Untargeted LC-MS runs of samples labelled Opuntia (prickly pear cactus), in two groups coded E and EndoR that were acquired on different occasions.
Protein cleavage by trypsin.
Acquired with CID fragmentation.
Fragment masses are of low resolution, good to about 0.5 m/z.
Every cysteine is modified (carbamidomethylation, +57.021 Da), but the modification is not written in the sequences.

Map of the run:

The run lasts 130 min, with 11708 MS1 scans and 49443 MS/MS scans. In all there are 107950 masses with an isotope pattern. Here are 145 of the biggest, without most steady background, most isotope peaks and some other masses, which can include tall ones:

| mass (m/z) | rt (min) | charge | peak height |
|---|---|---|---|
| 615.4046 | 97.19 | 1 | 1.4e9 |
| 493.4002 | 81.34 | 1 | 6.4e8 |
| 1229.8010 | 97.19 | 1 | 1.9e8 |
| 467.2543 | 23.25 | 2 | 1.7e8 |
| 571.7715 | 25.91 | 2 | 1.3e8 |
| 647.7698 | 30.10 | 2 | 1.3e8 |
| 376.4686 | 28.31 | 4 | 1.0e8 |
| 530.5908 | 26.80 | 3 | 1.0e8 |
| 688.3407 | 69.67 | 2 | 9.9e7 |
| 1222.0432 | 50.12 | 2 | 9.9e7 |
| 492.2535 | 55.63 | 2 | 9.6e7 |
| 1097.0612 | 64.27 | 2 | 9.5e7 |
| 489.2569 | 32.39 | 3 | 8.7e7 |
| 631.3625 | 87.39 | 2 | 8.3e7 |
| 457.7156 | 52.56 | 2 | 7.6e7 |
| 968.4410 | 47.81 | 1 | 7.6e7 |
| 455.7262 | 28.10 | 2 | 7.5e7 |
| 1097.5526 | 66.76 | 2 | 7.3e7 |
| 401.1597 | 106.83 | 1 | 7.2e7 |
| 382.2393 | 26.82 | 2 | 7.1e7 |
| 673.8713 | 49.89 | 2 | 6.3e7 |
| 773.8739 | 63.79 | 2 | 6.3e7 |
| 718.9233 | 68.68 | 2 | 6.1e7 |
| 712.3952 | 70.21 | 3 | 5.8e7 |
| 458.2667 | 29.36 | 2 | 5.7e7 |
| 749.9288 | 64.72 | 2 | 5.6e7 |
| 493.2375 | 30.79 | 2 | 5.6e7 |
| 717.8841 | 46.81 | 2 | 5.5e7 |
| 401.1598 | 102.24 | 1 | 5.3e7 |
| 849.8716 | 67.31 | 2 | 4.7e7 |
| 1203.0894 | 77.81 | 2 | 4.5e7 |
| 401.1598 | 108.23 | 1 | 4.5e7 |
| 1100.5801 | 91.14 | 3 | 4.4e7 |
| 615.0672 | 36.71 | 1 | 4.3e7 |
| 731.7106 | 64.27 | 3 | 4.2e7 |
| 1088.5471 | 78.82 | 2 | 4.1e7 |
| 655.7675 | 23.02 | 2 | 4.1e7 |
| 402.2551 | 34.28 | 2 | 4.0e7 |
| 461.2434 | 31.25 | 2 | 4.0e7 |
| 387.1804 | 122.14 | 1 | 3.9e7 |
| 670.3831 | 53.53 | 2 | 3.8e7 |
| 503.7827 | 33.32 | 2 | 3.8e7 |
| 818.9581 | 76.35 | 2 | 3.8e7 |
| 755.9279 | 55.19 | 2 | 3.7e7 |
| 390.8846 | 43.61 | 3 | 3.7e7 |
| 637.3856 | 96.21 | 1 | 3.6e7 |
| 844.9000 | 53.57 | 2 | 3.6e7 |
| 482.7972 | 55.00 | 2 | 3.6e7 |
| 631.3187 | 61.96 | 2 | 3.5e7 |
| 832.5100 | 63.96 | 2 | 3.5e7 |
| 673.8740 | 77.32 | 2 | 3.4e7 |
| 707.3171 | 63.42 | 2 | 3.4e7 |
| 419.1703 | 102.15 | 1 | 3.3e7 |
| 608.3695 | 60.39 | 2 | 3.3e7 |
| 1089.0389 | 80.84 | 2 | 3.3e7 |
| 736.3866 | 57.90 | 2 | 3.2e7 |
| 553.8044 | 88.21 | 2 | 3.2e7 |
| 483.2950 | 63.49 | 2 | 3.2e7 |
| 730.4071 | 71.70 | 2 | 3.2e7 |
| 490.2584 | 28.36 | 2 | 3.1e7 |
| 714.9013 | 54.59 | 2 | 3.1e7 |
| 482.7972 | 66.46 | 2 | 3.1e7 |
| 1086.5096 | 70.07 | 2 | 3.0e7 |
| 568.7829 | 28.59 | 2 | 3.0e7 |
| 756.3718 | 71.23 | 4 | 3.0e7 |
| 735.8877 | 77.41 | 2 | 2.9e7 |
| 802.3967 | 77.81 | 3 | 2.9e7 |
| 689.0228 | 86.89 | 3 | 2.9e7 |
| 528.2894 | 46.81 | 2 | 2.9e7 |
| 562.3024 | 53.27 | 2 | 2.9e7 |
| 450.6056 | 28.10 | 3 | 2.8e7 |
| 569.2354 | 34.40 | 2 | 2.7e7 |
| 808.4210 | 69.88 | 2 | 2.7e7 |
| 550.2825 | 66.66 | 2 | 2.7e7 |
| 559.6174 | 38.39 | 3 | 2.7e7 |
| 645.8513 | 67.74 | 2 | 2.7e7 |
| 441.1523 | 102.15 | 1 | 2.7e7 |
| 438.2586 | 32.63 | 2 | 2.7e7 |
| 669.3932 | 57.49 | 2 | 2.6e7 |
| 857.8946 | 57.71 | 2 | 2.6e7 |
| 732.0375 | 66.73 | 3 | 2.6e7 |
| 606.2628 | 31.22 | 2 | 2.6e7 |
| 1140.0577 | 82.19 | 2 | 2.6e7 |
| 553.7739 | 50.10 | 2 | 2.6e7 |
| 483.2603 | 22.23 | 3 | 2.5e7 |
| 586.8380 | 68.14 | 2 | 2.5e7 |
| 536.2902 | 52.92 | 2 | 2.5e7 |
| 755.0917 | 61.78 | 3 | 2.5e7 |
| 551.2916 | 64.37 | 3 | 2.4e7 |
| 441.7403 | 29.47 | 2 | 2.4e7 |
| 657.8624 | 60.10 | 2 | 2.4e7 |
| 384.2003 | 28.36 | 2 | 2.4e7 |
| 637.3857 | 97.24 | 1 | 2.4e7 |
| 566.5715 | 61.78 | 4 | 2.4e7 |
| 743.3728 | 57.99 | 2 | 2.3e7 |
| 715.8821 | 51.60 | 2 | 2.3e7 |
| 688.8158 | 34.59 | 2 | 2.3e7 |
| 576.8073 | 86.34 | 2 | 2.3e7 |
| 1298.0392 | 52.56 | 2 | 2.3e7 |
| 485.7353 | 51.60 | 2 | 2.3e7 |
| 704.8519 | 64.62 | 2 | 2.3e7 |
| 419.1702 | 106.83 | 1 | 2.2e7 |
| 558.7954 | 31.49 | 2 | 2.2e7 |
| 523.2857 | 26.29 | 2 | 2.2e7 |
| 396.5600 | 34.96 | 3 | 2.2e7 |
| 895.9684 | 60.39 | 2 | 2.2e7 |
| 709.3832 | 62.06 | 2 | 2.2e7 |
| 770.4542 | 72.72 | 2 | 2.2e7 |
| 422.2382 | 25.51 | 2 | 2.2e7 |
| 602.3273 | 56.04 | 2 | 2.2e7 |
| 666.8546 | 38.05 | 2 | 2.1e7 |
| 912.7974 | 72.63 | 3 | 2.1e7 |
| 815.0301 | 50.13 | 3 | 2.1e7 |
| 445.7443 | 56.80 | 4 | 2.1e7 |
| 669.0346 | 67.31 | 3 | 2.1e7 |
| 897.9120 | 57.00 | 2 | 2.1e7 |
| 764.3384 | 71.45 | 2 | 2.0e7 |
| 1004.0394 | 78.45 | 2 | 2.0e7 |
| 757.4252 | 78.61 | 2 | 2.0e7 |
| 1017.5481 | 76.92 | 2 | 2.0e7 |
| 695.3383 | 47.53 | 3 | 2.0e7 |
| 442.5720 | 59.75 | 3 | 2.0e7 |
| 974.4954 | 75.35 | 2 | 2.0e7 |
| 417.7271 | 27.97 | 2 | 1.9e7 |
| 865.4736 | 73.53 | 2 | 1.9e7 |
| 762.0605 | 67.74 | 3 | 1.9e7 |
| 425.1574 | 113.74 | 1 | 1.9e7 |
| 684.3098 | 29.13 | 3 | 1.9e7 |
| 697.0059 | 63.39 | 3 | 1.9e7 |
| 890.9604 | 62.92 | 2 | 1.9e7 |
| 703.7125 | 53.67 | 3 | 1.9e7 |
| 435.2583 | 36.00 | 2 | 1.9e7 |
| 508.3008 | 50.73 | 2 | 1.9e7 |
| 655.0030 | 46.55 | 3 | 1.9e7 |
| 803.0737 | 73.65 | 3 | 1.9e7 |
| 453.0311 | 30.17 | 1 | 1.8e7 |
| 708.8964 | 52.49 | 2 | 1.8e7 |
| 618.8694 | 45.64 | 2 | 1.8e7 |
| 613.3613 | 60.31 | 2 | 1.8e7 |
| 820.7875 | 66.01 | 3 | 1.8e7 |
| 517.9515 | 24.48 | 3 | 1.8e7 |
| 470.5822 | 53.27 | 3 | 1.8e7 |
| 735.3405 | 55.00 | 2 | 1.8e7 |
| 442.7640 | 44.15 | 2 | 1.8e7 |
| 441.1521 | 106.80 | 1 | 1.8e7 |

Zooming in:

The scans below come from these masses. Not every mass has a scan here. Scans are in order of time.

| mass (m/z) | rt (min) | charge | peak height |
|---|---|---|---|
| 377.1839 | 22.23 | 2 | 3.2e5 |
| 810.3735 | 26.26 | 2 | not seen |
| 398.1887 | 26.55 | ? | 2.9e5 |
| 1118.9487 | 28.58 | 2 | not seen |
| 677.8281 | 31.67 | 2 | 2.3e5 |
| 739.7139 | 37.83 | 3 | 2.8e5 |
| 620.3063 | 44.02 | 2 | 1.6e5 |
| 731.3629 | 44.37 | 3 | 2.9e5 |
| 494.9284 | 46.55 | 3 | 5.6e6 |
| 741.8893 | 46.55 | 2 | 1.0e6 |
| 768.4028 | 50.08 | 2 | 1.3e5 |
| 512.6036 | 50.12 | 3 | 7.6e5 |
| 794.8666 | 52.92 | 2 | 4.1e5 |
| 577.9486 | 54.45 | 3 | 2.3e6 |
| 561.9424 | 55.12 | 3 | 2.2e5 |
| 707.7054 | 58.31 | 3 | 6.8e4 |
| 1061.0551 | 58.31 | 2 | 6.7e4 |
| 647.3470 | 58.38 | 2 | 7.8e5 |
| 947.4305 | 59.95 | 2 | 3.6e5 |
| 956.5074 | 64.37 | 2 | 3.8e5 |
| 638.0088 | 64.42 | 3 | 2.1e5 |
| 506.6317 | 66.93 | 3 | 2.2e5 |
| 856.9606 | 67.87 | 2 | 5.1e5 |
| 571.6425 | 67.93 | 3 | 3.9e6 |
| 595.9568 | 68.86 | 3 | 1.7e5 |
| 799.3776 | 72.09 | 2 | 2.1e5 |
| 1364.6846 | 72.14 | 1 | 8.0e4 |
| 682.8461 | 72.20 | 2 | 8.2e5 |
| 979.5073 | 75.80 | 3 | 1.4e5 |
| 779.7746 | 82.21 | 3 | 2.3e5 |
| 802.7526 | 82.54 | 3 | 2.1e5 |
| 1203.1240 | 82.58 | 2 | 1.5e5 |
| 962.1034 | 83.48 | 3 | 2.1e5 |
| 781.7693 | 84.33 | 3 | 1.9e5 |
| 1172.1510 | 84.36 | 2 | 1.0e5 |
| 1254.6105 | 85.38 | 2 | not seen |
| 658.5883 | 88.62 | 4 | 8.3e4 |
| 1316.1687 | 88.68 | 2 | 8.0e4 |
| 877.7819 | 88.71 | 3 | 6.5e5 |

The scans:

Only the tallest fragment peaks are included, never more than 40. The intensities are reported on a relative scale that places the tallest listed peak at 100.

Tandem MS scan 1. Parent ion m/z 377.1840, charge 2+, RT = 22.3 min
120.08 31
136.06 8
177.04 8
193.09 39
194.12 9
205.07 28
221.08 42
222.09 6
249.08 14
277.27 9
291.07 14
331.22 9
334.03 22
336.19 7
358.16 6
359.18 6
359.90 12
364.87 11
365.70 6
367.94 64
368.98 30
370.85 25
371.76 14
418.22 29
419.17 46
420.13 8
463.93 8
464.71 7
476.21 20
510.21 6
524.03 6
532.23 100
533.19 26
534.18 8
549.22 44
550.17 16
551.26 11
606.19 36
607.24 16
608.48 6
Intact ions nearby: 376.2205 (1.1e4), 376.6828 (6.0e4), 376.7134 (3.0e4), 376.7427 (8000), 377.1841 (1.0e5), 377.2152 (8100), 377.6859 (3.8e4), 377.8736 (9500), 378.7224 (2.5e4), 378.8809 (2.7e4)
Labelled peaks: 331.22 (y(3)), 418.22 (y(4)), 549.22 (y(5)), 606.19 (y(6)), 205.07 (b(2)), 336.19 (b(3)), 177.04 (a(2)), 367.94 (precursor-H2O^2+), 550.17 (y(5) 13C)
Peptide call: FGMSPSK (0.85)

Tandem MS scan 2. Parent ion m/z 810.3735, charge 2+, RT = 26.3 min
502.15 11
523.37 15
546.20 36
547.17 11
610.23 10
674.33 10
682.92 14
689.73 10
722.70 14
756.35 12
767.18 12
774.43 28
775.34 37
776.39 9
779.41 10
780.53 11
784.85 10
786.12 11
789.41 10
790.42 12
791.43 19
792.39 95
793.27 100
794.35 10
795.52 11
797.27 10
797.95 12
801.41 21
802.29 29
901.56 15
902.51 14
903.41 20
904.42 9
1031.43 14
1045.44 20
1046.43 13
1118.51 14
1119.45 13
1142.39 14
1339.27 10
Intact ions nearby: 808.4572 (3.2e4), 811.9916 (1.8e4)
Labelled peaks: 546.20 (y(4)), 674.33 (y(5)), 775.34 (y(6)), 903.41 (y(7)), 1031.43 (y(8)), 1118.51 (y(9)), 502.15 (b(4)), 801.41 (precursor-H2O^2+), 547.17 (y(4) 13C), 776.39 (y(6) 13C), 904.42 (y(7) 13C)
Peptide call: NQQMSQQTQWQGR (0.99)

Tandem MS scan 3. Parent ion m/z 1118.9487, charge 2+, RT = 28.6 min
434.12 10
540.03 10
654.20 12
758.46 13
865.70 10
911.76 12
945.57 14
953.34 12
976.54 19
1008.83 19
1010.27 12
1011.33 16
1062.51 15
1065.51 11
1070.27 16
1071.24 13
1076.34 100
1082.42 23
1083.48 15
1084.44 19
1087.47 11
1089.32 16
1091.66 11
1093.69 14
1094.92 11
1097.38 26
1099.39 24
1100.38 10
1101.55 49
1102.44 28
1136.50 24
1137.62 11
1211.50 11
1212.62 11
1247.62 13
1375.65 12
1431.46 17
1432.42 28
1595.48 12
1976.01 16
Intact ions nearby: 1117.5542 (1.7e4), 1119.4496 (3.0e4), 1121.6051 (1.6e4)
Labelled peaks: 540.03 (y(4)), 654.20 (y(5)), 953.34 (y(8)), 1010.27 (y(9)), 1097.38 (y(10)), 1211.50 (y(11)), 1431.46 (y(13)), 911.76 (y(17)^2+), 1212.62 (y(11) 13C)
Peptide call: GGGDGAGGNYGYNSGGNQNYDSR (0.90)

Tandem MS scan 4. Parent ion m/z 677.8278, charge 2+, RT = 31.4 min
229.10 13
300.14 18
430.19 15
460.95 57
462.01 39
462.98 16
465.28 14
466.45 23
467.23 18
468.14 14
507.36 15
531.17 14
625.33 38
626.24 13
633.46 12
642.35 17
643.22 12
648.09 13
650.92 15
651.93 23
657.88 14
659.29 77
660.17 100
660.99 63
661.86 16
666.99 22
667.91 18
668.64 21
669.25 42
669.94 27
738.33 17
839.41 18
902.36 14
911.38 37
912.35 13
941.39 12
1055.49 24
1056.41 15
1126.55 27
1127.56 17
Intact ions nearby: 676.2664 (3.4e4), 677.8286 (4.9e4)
Labelled peaks: 625.33 (y(5)), 738.33 (y(6)), 839.41 (y(7)), 1055.49 (y(9)), 1126.55 (y(10)), 229.10 (b(2)), 300.14 (b(3)), 669.25 (precursor-H2O^2+), 626.24 (y(5) 13C), 1056.41 (y(9) 13C), 1127.56 (y(10) 13C)
Peptide call: NNADTTIYSVEK (0.99)

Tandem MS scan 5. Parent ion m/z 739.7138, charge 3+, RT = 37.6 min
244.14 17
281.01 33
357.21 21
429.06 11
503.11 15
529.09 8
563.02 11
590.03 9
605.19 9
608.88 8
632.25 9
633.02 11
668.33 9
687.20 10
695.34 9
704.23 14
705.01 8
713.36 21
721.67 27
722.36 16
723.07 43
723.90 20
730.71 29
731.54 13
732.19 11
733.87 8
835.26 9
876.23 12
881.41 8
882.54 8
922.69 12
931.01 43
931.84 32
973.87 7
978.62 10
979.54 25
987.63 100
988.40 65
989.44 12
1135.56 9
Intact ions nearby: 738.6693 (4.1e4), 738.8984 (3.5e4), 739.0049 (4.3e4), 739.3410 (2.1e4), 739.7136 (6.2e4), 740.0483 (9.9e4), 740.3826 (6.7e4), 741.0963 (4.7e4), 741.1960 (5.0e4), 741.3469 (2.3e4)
Labelled peaks: 244.14 (y(2)), 357.21 (y(3)), 876.23 (b(9)), 730.71 (b(15)^2+), 881.41 (b(18)^2+), 931.01 (b(19)^2+), 987.63 (b(20)^2+), 978.62 (b(20)-H2O^2+), 733.87 (precursor-H2O^3+)
Peptide call: GHAPDGQNVAAEGQQSTIVIPK (0.60)

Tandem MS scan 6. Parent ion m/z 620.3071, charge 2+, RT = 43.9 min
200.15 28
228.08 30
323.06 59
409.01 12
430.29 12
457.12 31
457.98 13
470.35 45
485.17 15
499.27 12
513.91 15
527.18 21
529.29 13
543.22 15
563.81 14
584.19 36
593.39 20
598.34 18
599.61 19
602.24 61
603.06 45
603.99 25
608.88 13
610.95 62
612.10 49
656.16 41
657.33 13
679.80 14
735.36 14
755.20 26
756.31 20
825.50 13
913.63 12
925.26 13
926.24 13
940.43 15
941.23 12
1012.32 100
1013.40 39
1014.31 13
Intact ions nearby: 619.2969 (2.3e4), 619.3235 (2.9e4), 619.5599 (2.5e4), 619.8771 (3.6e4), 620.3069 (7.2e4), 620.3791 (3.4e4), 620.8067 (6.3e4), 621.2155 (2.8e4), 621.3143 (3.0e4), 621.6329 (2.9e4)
Labelled peaks: 527.18 (y(4)), 656.16 (y(5)), 755.20 (y(6)), 925.26 (y(8)), 1012.32 (y(9)), 228.08 (b(2)), 485.17 (b(5)), 584.19 (b(6)), 200.15 (a(2)), 610.95 (precursor-H2O^2+), 657.33 (y(5) 13C), 1013.40 (y(9) 13C)
Peptide call: NISGLVECYGK (0.99)

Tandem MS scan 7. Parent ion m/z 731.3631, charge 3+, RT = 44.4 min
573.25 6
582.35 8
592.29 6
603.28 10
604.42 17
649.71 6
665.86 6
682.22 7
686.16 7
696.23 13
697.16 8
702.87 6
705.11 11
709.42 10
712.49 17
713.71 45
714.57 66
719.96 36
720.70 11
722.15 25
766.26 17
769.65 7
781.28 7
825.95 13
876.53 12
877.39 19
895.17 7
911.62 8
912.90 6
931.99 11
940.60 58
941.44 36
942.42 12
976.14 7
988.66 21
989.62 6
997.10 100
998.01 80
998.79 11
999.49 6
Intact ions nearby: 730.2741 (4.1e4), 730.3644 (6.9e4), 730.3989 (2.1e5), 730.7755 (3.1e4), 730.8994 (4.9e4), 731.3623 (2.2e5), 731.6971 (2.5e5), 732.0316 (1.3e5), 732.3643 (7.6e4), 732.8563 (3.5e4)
Labelled peaks: 603.28 (y(6)), 766.26 (y(7)), 712.49 (y(12)^2+), 825.95 (y(14)^2+), 876.53 (y(15)^2+), 940.60 (y(17)^2+), 997.10 (y(18)^2+), 592.29 (b(11)^2+), 713.71 (b(13)^2+), 877.39 (y(8)-H2O)
Peptide call: AQLGATLNHYNNEYGNAITK (0.99)

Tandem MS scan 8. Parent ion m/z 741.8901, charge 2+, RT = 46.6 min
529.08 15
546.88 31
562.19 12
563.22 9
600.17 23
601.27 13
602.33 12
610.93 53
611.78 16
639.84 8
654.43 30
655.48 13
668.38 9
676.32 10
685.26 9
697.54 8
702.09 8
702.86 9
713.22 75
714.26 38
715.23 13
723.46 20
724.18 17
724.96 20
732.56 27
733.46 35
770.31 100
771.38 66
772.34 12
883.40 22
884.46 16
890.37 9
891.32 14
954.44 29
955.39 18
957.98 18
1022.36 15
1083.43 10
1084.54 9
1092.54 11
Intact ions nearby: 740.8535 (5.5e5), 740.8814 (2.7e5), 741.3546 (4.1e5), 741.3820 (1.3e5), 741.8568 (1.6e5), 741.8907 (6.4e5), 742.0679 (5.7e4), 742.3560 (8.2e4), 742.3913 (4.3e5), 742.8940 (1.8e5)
Labelled peaks: 770.31 (y(7)), 883.40 (y(8)), 954.44 (y(9)), 1083.43 (y(10)), 610.93 (y(11)^2+), 668.38 (y(12)^2+), 529.08 (b(4)), 600.17 (b(5)), 713.22 (b(6)), 685.26 (a(6)), 714.26 (b(6) 13C), 884.46 (y(8) 13C), 955.39 (y(9) 13C)
Peptide call: FDHEALPANLISR (0.99)

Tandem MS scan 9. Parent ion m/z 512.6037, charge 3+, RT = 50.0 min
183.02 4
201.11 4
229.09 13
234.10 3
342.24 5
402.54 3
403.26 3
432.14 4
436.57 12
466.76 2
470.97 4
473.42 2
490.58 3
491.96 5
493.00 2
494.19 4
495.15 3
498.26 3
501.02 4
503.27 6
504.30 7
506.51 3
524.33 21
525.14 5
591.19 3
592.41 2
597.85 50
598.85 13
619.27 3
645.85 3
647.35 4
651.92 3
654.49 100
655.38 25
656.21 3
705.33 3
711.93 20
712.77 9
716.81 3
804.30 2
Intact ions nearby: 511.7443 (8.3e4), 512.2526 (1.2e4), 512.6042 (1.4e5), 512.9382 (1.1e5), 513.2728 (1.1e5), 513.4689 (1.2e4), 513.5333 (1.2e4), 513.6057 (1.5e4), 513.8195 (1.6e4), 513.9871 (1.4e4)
Labelled peaks: 234.10 (y(2)), 591.19 (y(5)), 705.33 (y(6)), 804.30 (y(7)), 466.76 (y(8)^2+), 524.33 (y(9)^2+), 597.85 (y(10)^2+), 654.49 (y(11)^2+), 436.57 (y(11)^3+), 711.93 (y(12)^2+), 229.09 (b(2)), 342.24 (b(3)), 473.42 (b(8)^2+), 651.92 (b(11)^2+), 201.11 (a(2))
Peptide call: LDLFDKVNVEESK (0.99)

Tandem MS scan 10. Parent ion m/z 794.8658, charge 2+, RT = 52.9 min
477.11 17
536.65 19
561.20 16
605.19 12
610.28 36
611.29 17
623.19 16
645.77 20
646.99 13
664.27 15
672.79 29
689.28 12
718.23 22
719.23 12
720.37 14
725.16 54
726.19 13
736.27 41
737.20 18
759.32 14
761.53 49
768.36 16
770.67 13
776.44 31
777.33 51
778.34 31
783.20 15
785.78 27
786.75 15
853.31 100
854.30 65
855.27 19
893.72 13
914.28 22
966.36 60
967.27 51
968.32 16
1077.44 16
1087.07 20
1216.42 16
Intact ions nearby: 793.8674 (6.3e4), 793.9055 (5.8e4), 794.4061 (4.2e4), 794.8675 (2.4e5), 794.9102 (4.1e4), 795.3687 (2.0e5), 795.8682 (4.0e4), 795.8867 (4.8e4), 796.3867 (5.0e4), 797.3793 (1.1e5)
Labelled peaks: 610.28 (y(4)), 725.16 (y(5)), 853.31 (y(7)), 966.36 (y(8)), 1216.42 (y(10)), 672.79 (y(11)^2+), 623.19 (b(5)), 736.27 (b(6)), 605.19 (b(5)-H2O), 718.23 (b(6)-H2O), 785.78 (precursor-H2O^2+), 611.29 (y(4) 13C), 726.19 (y(5) 13C), 737.20 (b(6) 13C), 854.30 (y(7) 13C)
Peptide call: MLQSYLGADCFQR (0.99)

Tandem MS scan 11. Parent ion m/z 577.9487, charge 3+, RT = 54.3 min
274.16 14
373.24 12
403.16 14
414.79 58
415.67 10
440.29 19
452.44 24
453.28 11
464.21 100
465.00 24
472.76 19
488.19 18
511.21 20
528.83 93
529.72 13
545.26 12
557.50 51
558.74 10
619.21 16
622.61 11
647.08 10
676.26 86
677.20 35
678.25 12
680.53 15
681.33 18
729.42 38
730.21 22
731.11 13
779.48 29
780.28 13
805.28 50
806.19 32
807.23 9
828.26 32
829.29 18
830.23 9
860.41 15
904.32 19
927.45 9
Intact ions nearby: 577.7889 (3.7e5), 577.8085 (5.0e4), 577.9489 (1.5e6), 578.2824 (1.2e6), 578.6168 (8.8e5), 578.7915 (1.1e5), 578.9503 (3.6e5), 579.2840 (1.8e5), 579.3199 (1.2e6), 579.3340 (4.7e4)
Labelled peaks: 274.16 (y(2)), 373.24 (y(3)), 488.19 (y(4)), 619.21 (y(5)), 676.26 (y(6)), 805.28 (y(7)), 403.16 (y(7)^2+), 904.32 (y(8)), 828.26 (b(7)), 414.79 (b(7)^2+), 927.45 (b(8)), 464.21 (b(8)^2+), 528.83 (b(9)^2+), 557.50 (b(10)^2+), 622.61 (b(11)^2+), 680.53 (b(12)^2+), 779.48 (b(14)^2+), 729.42 (b(6) or b(13)^2+), 677.20 (y(6) 13C), 806.19 (y(7) 13C), 829.29 (b(7) 13C)
Peptide call: HCVFGQVVEGMDVVR (0.99)

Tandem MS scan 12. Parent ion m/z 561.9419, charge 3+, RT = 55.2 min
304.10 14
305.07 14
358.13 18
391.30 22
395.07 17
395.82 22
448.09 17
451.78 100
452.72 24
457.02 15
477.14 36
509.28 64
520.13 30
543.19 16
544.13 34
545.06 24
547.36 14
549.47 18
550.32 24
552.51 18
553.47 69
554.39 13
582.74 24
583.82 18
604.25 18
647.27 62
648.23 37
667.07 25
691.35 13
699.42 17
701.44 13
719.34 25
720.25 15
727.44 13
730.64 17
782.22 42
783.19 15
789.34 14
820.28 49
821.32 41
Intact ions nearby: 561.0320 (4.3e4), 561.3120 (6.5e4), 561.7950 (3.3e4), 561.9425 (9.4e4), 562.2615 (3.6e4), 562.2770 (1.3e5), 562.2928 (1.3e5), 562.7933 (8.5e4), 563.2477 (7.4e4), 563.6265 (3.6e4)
Labelled peaks: 520.13 (y(4)), 782.22 (y(6)), 448.09 (y(7)^2+), 789.34 (b(7)), 395.07 (b(7)^2+), 451.78 (b(8)^2+), 509.28 (b(9)^2+), 582.74 (b(10)^2+), 647.27 (b(11)^2+), 667.07 (y(5) or y(11)^2+), 783.19 (y(6) 13C)
Peptide call: RPPGYAFIDFEDTR (0.90)

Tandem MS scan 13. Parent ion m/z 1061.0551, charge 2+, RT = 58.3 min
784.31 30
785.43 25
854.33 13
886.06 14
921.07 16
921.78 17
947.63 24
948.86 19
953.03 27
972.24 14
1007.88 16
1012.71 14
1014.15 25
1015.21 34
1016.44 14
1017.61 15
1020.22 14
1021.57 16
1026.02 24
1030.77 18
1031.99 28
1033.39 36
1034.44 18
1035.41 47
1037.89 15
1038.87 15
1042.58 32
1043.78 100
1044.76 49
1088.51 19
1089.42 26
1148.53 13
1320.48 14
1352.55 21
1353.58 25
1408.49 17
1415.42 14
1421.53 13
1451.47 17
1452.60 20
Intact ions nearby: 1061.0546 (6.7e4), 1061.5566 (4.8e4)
Labelled peaks: 784.31 (y(8)), 1088.51 (y(11)), 1352.55 (y(13)), 1451.47 (y(14)), 1033.39 (b(9)), 854.33 (y(9)-NH3), 1320.48 (b(12)-NH3), 1034.44 (b(9) 13C)
Peptide call: LLQESVVTYCGSPVGTIAAR (0.90)

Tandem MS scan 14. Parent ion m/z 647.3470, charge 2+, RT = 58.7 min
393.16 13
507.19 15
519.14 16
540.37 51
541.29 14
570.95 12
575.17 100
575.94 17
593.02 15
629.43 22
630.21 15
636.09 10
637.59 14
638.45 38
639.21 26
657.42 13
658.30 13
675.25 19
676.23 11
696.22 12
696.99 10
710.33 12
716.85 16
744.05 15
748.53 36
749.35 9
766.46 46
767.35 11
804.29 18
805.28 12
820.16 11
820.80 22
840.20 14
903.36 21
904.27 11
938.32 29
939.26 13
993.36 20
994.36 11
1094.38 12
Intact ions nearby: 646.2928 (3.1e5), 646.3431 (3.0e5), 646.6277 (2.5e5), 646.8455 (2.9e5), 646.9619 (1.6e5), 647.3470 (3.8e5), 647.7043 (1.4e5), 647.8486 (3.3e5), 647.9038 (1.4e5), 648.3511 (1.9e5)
Labelled peaks: 519.14 (y(4)), 675.25 (y(6)), 804.29 (y(7)), 540.37 (y(9)^2+), 903.36 (b(8)), 658.30 (b(6)-H2O or y(6)-NH3), 638.45 (precursor-H2O^2+), 805.28 (y(7) 13C), 904.27 (b(8) 13C)
Peptide call: LTFQEGVQMLK (0.98)

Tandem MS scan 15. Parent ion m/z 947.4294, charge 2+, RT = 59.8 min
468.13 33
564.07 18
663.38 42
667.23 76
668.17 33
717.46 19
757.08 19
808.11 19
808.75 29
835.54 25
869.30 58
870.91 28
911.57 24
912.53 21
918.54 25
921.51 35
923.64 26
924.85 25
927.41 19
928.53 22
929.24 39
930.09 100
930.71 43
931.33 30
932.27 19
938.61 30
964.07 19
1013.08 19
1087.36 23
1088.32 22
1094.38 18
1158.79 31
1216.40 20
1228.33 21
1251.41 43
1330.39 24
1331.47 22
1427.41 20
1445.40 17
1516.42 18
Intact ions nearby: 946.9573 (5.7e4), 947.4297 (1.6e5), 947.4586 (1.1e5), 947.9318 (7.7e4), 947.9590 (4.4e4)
Labelled peaks: 468.13 (y(4)), 667.23 (y(6)), 927.41 (y(8)), 1087.36 (y(9)), 1216.40 (y(10)), 1330.39 (y(12)), 1445.40 (y(13)), 1516.42 (y(14)), 808.75 (y(15)^2+), 564.07 (b(5)), 938.61 (precursor-H2O^2+), 668.17 (y(6) 13C), 1331.47 (y(12) 13C)
Peptide call: MFVADGGECFIAQSYAK (0.99)

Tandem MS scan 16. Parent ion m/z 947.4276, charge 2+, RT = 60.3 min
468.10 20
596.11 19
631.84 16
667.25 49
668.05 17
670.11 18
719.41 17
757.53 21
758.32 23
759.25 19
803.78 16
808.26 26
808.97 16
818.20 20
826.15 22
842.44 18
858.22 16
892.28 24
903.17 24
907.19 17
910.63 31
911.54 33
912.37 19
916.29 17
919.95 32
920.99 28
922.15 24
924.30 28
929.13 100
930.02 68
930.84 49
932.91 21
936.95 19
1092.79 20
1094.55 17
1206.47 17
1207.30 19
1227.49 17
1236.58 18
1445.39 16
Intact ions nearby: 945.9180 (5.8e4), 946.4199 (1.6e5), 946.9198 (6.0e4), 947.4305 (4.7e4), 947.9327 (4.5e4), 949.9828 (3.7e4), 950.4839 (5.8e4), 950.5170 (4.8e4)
Same precursor as scan 15 and at about the same time. The peaks in common include that scan's y(4), y(6), y(13) and y(15)^2+.
Labelled peaks: 468.10 (y(4)), 596.11 (y(5)), 667.25 (y(6)), 1445.39 (y(13)), 808.26 (y(15)^2+), 1227.49 (b(11)), 668.05 (y(6) 13C)
Peptide call: MFVADGGECFIAQSYAK (0.90)

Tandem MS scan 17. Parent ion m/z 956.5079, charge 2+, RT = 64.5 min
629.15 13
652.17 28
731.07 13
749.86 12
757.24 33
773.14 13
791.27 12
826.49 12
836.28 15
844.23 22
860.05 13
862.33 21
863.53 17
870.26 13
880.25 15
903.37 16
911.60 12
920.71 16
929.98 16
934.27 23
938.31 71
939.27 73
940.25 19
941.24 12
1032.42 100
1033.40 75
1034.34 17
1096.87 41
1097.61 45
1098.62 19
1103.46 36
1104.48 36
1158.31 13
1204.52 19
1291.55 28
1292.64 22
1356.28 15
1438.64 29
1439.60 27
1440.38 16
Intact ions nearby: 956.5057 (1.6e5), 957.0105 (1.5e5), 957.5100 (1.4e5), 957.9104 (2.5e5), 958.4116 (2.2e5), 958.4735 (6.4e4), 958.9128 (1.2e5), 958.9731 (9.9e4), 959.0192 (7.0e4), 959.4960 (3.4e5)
Labelled peaks: 652.17 (y(5)), 836.28 (y(7)), 1032.42 (y(9)), 1103.46 (y(10)), 1204.52 (y(11)), 1291.55 (y(12)), 1438.64 (y(13)), 880.25 (b(9)), 791.27 (b(8)-H2O), 862.33 (b(9)-H2O), 1033.40 (y(9) 13C), 1292.64 (y(12) 13C), 1439.60 (y(13) 13C)
Peptide call: ISSSVFSTAPVAIYQVDK (0.90)

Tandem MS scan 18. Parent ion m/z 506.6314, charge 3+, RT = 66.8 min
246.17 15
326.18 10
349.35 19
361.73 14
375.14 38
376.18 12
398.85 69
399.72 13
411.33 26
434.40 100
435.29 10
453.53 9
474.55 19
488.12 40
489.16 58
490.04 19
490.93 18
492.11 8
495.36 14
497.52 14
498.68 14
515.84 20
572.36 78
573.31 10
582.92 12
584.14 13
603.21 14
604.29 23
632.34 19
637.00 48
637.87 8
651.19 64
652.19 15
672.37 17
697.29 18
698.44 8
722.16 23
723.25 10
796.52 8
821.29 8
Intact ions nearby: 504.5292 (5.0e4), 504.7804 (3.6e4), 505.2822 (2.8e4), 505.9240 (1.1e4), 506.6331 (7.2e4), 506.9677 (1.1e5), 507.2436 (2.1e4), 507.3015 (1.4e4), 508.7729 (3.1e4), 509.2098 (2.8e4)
Labelled peaks: 246.17 (y(2)), 375.14 (y(3)), 488.12 (y(4)), 651.19 (y(5)), 326.18 (y(5)^2+), 722.16 (y(6)), 361.73 (y(6)^2+), 821.29 (y(7)), 411.33 (y(7)^2+), 584.14 (b(6)), 697.29 (b(7)), 349.35 (b(7)^2+), 796.52 (b(8)), 398.85 (b(8)^2+), 434.40 (b(9)^2+), 572.36 (b(11)^2+), 637.00 (b(12)^2+), 672.37 (b(13)^2+ or y(13)-H2O^2+), 376.18 (y(3) 13C), 652.19 (y(5) 13C), 698.44 (b(7) 13C), 723.25 (y(6) 13C)
Peptide call: RTVGGLIVAYLEAR (0.99)

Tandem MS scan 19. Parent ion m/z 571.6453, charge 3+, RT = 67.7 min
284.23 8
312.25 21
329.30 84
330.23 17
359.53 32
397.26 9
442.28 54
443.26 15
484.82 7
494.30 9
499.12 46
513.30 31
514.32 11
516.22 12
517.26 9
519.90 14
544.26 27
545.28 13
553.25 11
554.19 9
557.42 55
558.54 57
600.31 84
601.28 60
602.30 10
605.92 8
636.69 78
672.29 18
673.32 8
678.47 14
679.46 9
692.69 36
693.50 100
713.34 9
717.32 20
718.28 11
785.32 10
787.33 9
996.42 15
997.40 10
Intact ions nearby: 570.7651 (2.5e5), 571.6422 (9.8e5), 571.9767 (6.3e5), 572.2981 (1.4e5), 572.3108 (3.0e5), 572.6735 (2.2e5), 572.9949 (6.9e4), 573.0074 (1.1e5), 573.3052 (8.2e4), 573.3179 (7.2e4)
Labelled peaks: 329.30 (y(3)), 442.28 (y(4)), 513.30 (y(5)), 717.32 (y(7)), 557.42 (y(11)^2+), 600.31 (b(5)), 996.42 (b(9)), 499.12 (b(9)^2+), 636.69 (b(12)^2+), 692.69 (b(13)^2+), 312.25 (y(3)-NH3), 553.25 (y(6)-NH3), 443.26 (y(4) 13C), 514.32 (y(5) 13C), 718.28 (y(7) 13C), 997.40 (b(9) 13C)
Peptide call: KEWGVPADLFGALPGR (0.90)

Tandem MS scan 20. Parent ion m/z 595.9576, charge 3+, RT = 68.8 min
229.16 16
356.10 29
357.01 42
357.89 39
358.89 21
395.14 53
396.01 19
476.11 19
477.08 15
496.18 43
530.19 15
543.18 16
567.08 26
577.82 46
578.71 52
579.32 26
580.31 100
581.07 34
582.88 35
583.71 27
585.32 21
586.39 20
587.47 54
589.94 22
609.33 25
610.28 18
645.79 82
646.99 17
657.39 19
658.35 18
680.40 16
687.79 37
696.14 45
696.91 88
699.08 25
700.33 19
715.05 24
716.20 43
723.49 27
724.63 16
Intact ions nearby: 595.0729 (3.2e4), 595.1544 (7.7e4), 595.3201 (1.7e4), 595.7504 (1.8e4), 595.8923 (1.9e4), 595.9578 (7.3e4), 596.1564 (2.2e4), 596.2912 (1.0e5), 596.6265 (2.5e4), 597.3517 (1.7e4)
Labelled peaks: -
Peptide call: unassigned

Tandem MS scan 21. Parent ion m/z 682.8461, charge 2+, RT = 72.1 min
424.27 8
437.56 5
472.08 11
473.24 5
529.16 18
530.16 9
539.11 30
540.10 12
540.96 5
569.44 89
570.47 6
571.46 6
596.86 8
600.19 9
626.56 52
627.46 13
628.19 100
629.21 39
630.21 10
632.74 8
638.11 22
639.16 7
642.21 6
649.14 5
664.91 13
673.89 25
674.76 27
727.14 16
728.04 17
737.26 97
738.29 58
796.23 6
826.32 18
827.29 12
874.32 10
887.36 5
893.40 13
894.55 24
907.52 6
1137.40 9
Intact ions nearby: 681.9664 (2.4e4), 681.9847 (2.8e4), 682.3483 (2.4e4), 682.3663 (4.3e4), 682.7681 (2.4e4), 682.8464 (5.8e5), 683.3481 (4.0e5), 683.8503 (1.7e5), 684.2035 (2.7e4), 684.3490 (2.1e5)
Labelled peaks: 539.11 (y(4)), 638.11 (y(5)), 737.26 (y(6)), 893.40 (y(8)), 1137.40 (y(10)), 569.44 (y(10)^2+), 626.56 (y(11)^2+), 472.08 (b(4)), 529.16 (b(5)), 628.19 (b(6)), 727.14 (b(7)), 826.32 (b(8)), 600.19 (a(6)), 673.89 (precursor-H2O^2+), 530.16 (b(5) 13C), 540.10 (y(4) 13C), 629.21 (b(6) 13C), 639.16 (y(5) 13C), 738.29 (y(6) 13C), 827.29 (b(8) 13C)
Peptide call: (ac)-ANPFGVVVDNYK (0.99)

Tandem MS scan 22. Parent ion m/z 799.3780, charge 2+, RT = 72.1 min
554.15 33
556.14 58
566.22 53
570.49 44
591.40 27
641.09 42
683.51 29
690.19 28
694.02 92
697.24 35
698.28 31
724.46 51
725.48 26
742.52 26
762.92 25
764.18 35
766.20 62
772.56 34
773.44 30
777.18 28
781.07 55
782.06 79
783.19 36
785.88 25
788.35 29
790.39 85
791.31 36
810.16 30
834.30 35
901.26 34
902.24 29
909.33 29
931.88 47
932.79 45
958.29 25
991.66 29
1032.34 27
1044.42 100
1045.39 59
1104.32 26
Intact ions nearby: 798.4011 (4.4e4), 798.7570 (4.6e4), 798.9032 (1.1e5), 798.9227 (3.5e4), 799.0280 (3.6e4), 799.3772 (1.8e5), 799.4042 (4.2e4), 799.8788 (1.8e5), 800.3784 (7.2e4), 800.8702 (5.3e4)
Labelled peaks: 566.22 (y(5)), 697.24 (y(6)), 1044.42 (y(9)), 591.40 (y(10)^2+), 554.15 (b(5)), 641.09 (b(6)), 788.35 (b(7)), 901.26 (b(8)), 1032.34 (b(9)), 790.39 (precursor-H2O^2+), 1045.39 (y(9) 13C)
Peptide call: (pyro)-QGFTHSFLMAFNSK (0.90)

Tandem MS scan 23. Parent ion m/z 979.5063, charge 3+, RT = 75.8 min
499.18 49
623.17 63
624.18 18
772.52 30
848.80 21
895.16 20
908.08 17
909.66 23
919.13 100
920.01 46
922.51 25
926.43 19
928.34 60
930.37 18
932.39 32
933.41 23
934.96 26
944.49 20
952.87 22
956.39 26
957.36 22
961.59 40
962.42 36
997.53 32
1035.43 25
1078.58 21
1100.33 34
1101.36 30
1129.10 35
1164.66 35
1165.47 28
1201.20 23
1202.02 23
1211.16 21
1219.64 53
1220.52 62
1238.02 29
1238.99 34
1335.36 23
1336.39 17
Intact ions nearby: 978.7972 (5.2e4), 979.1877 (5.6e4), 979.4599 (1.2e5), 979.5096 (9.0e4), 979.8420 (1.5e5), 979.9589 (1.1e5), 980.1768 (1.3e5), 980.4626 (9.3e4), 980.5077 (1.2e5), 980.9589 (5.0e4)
Labelled peaks: 499.18 (y(5)), 956.39 (y(9)), 772.52 (y(14)^2+), 919.13 (y(17)^2+), 1078.58 (y(19)^2+), 1129.10 (y(20)^2+), 1164.66 (y(21)^2+), 1238.02 (y(22)^2+), 944.49 (b(9)), 1100.33 (b(10)), 909.66 (b(17)^2+), 1219.64 (b(22)^2+), 926.43 (b(9)-H2O), 1101.36 (b(10) 13C)
Peptide call: GSIGFFATYRPPVPLDVYSCPIPPASK (0.90)

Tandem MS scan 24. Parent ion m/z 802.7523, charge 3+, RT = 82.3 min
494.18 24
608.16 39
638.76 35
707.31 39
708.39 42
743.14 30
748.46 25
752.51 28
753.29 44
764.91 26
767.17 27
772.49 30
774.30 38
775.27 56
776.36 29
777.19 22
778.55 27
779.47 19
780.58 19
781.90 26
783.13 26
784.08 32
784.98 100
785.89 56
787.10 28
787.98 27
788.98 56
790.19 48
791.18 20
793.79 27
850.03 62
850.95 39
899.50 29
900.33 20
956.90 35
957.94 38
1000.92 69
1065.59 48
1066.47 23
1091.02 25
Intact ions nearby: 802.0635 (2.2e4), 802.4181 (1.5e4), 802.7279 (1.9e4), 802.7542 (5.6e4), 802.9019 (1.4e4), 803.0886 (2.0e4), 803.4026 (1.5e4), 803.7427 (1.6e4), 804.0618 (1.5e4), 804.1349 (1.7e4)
Labelled peaks: 494.18 (y(4)), 608.16 (y(5)), 707.31 (y(6)), 793.79 (b(16)^2+), 850.03 (b(17)^2+), 899.50 (b(18)^2+), 956.90 (b(19)^2+)
Peptide call: VGDVIESMQVVSGLGNLVNPSYK at M+1 (0.60)

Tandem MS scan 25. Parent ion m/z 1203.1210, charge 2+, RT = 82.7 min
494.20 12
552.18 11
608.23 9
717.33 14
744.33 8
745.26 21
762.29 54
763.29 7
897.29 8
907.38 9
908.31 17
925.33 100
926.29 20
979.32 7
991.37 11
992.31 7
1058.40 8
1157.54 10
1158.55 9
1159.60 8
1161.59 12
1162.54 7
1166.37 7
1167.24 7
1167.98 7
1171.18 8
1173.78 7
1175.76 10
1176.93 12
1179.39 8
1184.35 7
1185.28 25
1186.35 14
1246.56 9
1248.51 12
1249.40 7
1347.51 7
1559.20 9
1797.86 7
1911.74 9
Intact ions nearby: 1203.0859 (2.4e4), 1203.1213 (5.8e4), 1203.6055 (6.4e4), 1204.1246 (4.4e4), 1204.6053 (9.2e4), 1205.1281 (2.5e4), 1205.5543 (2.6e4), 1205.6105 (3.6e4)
Labelled peaks: 494.20 (y(4)), 608.23 (y(5)), 991.37 (y(9)), 1161.59 (y(11)), 1248.51 (y(12)), 1058.40 (b(10)), 1157.54 (b(11)), 1797.86 (b(18)), 992.31 (y(9) 13C), 1158.55 (b(11) 13C), 1162.54 (y(11) 13C), 1249.40 (y(12) 13C)
Peptide call: VGDVIESMQVVSGLGNLVNPSYK (0.90)

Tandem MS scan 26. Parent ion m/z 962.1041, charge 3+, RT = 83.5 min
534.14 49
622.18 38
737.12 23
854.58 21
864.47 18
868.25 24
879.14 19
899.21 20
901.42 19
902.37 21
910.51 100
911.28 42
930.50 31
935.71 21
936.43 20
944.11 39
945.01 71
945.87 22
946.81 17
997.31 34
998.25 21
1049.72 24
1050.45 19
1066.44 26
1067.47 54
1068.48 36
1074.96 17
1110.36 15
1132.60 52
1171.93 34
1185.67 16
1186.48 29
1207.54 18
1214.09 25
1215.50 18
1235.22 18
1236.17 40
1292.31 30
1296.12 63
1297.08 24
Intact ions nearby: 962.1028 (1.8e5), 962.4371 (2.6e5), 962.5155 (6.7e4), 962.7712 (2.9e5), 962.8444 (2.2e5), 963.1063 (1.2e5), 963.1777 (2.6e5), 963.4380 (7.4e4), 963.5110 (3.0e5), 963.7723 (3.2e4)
Labelled peaks: 622.18 (y(5)), 737.12 (y(6)), 868.25 (y(7)), 997.31 (y(8)), 1110.36 (y(9)), 1185.67 (y(20)^2+), 1214.09 (y(21)^2+), 1074.96 (b(18)^2+), 1215.50 (b(21)-H2O^2+), 998.25 (y(8) 13C)
Peptide call: FFYGPDTYFGHEVTLLEMDGQFDR (0.90)

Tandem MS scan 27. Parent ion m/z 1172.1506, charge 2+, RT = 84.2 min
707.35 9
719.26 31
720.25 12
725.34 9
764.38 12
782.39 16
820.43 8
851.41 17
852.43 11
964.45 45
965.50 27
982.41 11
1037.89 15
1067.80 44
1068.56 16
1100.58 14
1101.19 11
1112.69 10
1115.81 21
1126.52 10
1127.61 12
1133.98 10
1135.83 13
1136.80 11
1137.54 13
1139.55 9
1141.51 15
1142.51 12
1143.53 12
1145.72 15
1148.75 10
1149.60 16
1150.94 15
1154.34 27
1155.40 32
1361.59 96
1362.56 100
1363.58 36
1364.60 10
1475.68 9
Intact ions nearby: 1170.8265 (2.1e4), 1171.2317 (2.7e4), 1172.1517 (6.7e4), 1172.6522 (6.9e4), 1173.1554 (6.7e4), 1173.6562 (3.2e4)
Labelled peaks: 719.26 (y(6)), 1361.59 (y(12)), 1101.19 (y(21)^2+), 725.34 (b(8)), 782.39 (b(9)), 982.41 (b(11)), 707.35 (b(8)-H2O), 764.38 (b(9)-H2O), 851.41 (b(10)-H2O), 964.45 (b(11)-H2O), 720.25 (y(6) 13C), 852.43 (b(10)-H2O 13C), 965.50 (b(11)-H2O 13C), 1362.56 (y(12) 13C)
Peptide call: AAVALVLSGSLPSPFTISQTDLR (0.90)

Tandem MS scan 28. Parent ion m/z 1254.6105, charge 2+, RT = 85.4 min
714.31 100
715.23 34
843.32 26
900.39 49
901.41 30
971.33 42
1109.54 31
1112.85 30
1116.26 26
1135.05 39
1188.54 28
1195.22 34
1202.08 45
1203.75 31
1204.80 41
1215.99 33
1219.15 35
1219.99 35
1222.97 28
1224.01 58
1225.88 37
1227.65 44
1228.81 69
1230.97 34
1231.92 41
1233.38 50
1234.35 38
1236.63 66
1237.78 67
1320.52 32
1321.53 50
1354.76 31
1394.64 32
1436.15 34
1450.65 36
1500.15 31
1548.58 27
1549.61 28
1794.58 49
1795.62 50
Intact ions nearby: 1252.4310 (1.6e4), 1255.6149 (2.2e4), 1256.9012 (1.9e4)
Labelled peaks: 714.31 (y(6)), 843.32 (y(7)), 900.39 (y(8)), 971.33 (y(9)), 1320.52 (y(12)), 1548.58 (y(14)), 1188.54 (b(11)), 1794.58 (b(17)), 715.23 (y(6) 13C), 901.41 (y(8) 13C), 1549.61 (y(14) 13C), 1795.62 (b(17) 13C)
Peptide call: SSIEEAMVIVEGYEAGEPIDLEK (0.90)

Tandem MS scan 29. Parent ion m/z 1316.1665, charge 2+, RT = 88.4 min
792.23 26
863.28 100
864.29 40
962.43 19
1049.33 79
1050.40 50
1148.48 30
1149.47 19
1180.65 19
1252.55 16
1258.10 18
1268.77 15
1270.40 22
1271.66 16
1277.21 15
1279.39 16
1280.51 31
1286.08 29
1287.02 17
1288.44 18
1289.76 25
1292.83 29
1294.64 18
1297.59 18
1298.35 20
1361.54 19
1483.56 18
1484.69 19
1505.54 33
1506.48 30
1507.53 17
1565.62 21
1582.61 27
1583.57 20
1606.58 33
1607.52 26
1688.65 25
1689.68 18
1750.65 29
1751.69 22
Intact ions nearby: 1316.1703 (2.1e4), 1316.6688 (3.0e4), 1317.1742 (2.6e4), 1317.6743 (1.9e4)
Labelled peaks: 792.23 (y(6)), 863.28 (y(7)), 962.43 (y(8)), 1049.33 (y(9)), 1148.48 (y(10)), 1361.54 (y(12)), 1505.54 (y(14)), 1606.58 (y(15)), 1280.51 (y(26)^2+), 1270.40 (b(15)), 1483.56 (b(17)), 1582.61 (b(18)), 1688.65 (y(16)-NH3), 1271.66 (y(26)-H2O^2+), 1252.55 (b(15)-H2O), 1565.62 (b(18)-NH3), 1750.65 (b(20)-H2O), 864.29 (y(7) 13C), 1050.40 (y(9) 13C), 1149.47 (y(10) 13C), 1484.69 (b(17) 13C), 1506.48 (y(14) 13C), 1583.57 (b(18) 13C), 1607.52 (y(15) 13C), 1689.68 (y(16)-NH3 13C), 1751.69 (b(20)-H2O 13C)
Peptide call: AAAAAGLTVAEVTGSNVVSVAEDELMR (0.90)

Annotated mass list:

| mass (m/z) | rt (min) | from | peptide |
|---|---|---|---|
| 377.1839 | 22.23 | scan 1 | FGMSPSK |
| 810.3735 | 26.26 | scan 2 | NQQMSQQTQWQGR |
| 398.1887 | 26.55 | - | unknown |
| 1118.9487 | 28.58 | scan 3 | GGGDGAGGNYGYNSGGNQNYDSR |
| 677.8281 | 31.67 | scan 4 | NNADTTIYSVEK |
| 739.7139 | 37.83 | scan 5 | GHAPDGQNVAAEGQQSTIVIPK (uncertain) |
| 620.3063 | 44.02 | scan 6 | NISGLVECYGK |
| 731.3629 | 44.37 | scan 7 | AQLGATLNHYNNEYGNAITK |
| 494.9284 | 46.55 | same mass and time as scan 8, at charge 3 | FDHEALPANLISR |
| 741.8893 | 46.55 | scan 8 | FDHEALPANLISR |
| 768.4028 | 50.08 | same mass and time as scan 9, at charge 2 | LDLFDKVNVEESK |
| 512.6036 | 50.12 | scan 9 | LDLFDKVNVEESK |
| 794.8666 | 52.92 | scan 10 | MLQSYLGADCFQR |
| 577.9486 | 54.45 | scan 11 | HCVFGQVVEGMDVVR |
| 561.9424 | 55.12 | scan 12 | RPPGYAFIDFEDTR |
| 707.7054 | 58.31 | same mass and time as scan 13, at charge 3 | LLQESVVTYCGSPVGTIAAR |
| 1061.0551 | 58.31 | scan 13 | LLQESVVTYCGSPVGTIAAR |
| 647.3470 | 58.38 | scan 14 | LTFQEGVQMLK |
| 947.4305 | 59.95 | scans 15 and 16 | MFVADGGECFIAQSYAK |
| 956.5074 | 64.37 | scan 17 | ISSSVFSTAPVAIYQVDK |
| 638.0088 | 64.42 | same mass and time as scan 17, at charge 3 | ISSSVFSTAPVAIYQVDK |
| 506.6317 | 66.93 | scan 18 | RTVGGLIVAYLEAR |
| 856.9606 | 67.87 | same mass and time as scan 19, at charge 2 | KEWGVPADLFGALPGR |
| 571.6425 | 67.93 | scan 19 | KEWGVPADLFGALPGR |
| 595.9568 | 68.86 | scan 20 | unknown |
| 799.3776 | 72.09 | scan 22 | (pyro)-QGFTHSFLMAFNSK |
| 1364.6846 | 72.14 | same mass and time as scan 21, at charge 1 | (ac)-ANPFGVVVDNYK |
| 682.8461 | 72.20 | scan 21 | (ac)-ANPFGVVVDNYK |
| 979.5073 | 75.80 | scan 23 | GSIGFFATYRPPVPLDVYSCPIPPASK |
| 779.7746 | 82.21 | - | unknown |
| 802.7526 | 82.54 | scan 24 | VGDVIESMQVVSGLGNLVNPSYK at M+1 (uncertain) |
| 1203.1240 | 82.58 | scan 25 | VGDVIESMQVVSGLGNLVNPSYK |
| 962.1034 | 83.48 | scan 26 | FFYGPDTYFGHEVTLLEMDGQFDR |
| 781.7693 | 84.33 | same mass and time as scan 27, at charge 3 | AAVALVLSGSLPSPFTISQTDLR |
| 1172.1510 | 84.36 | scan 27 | AAVALVLSGSLPSPFTISQTDLR |
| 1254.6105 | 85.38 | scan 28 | SSIEEAMVIVEGYEAGEPIDLEK |
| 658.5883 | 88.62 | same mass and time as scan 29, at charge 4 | AAAAAGLTVAEVTGSNVVSVAEDELMR |
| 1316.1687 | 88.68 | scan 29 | AAAAAGLTVAEVTGSNVVSVAEDELMR |
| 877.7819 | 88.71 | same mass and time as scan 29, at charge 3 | AAAAAGLTVAEVTGSNVVSVAEDELMR |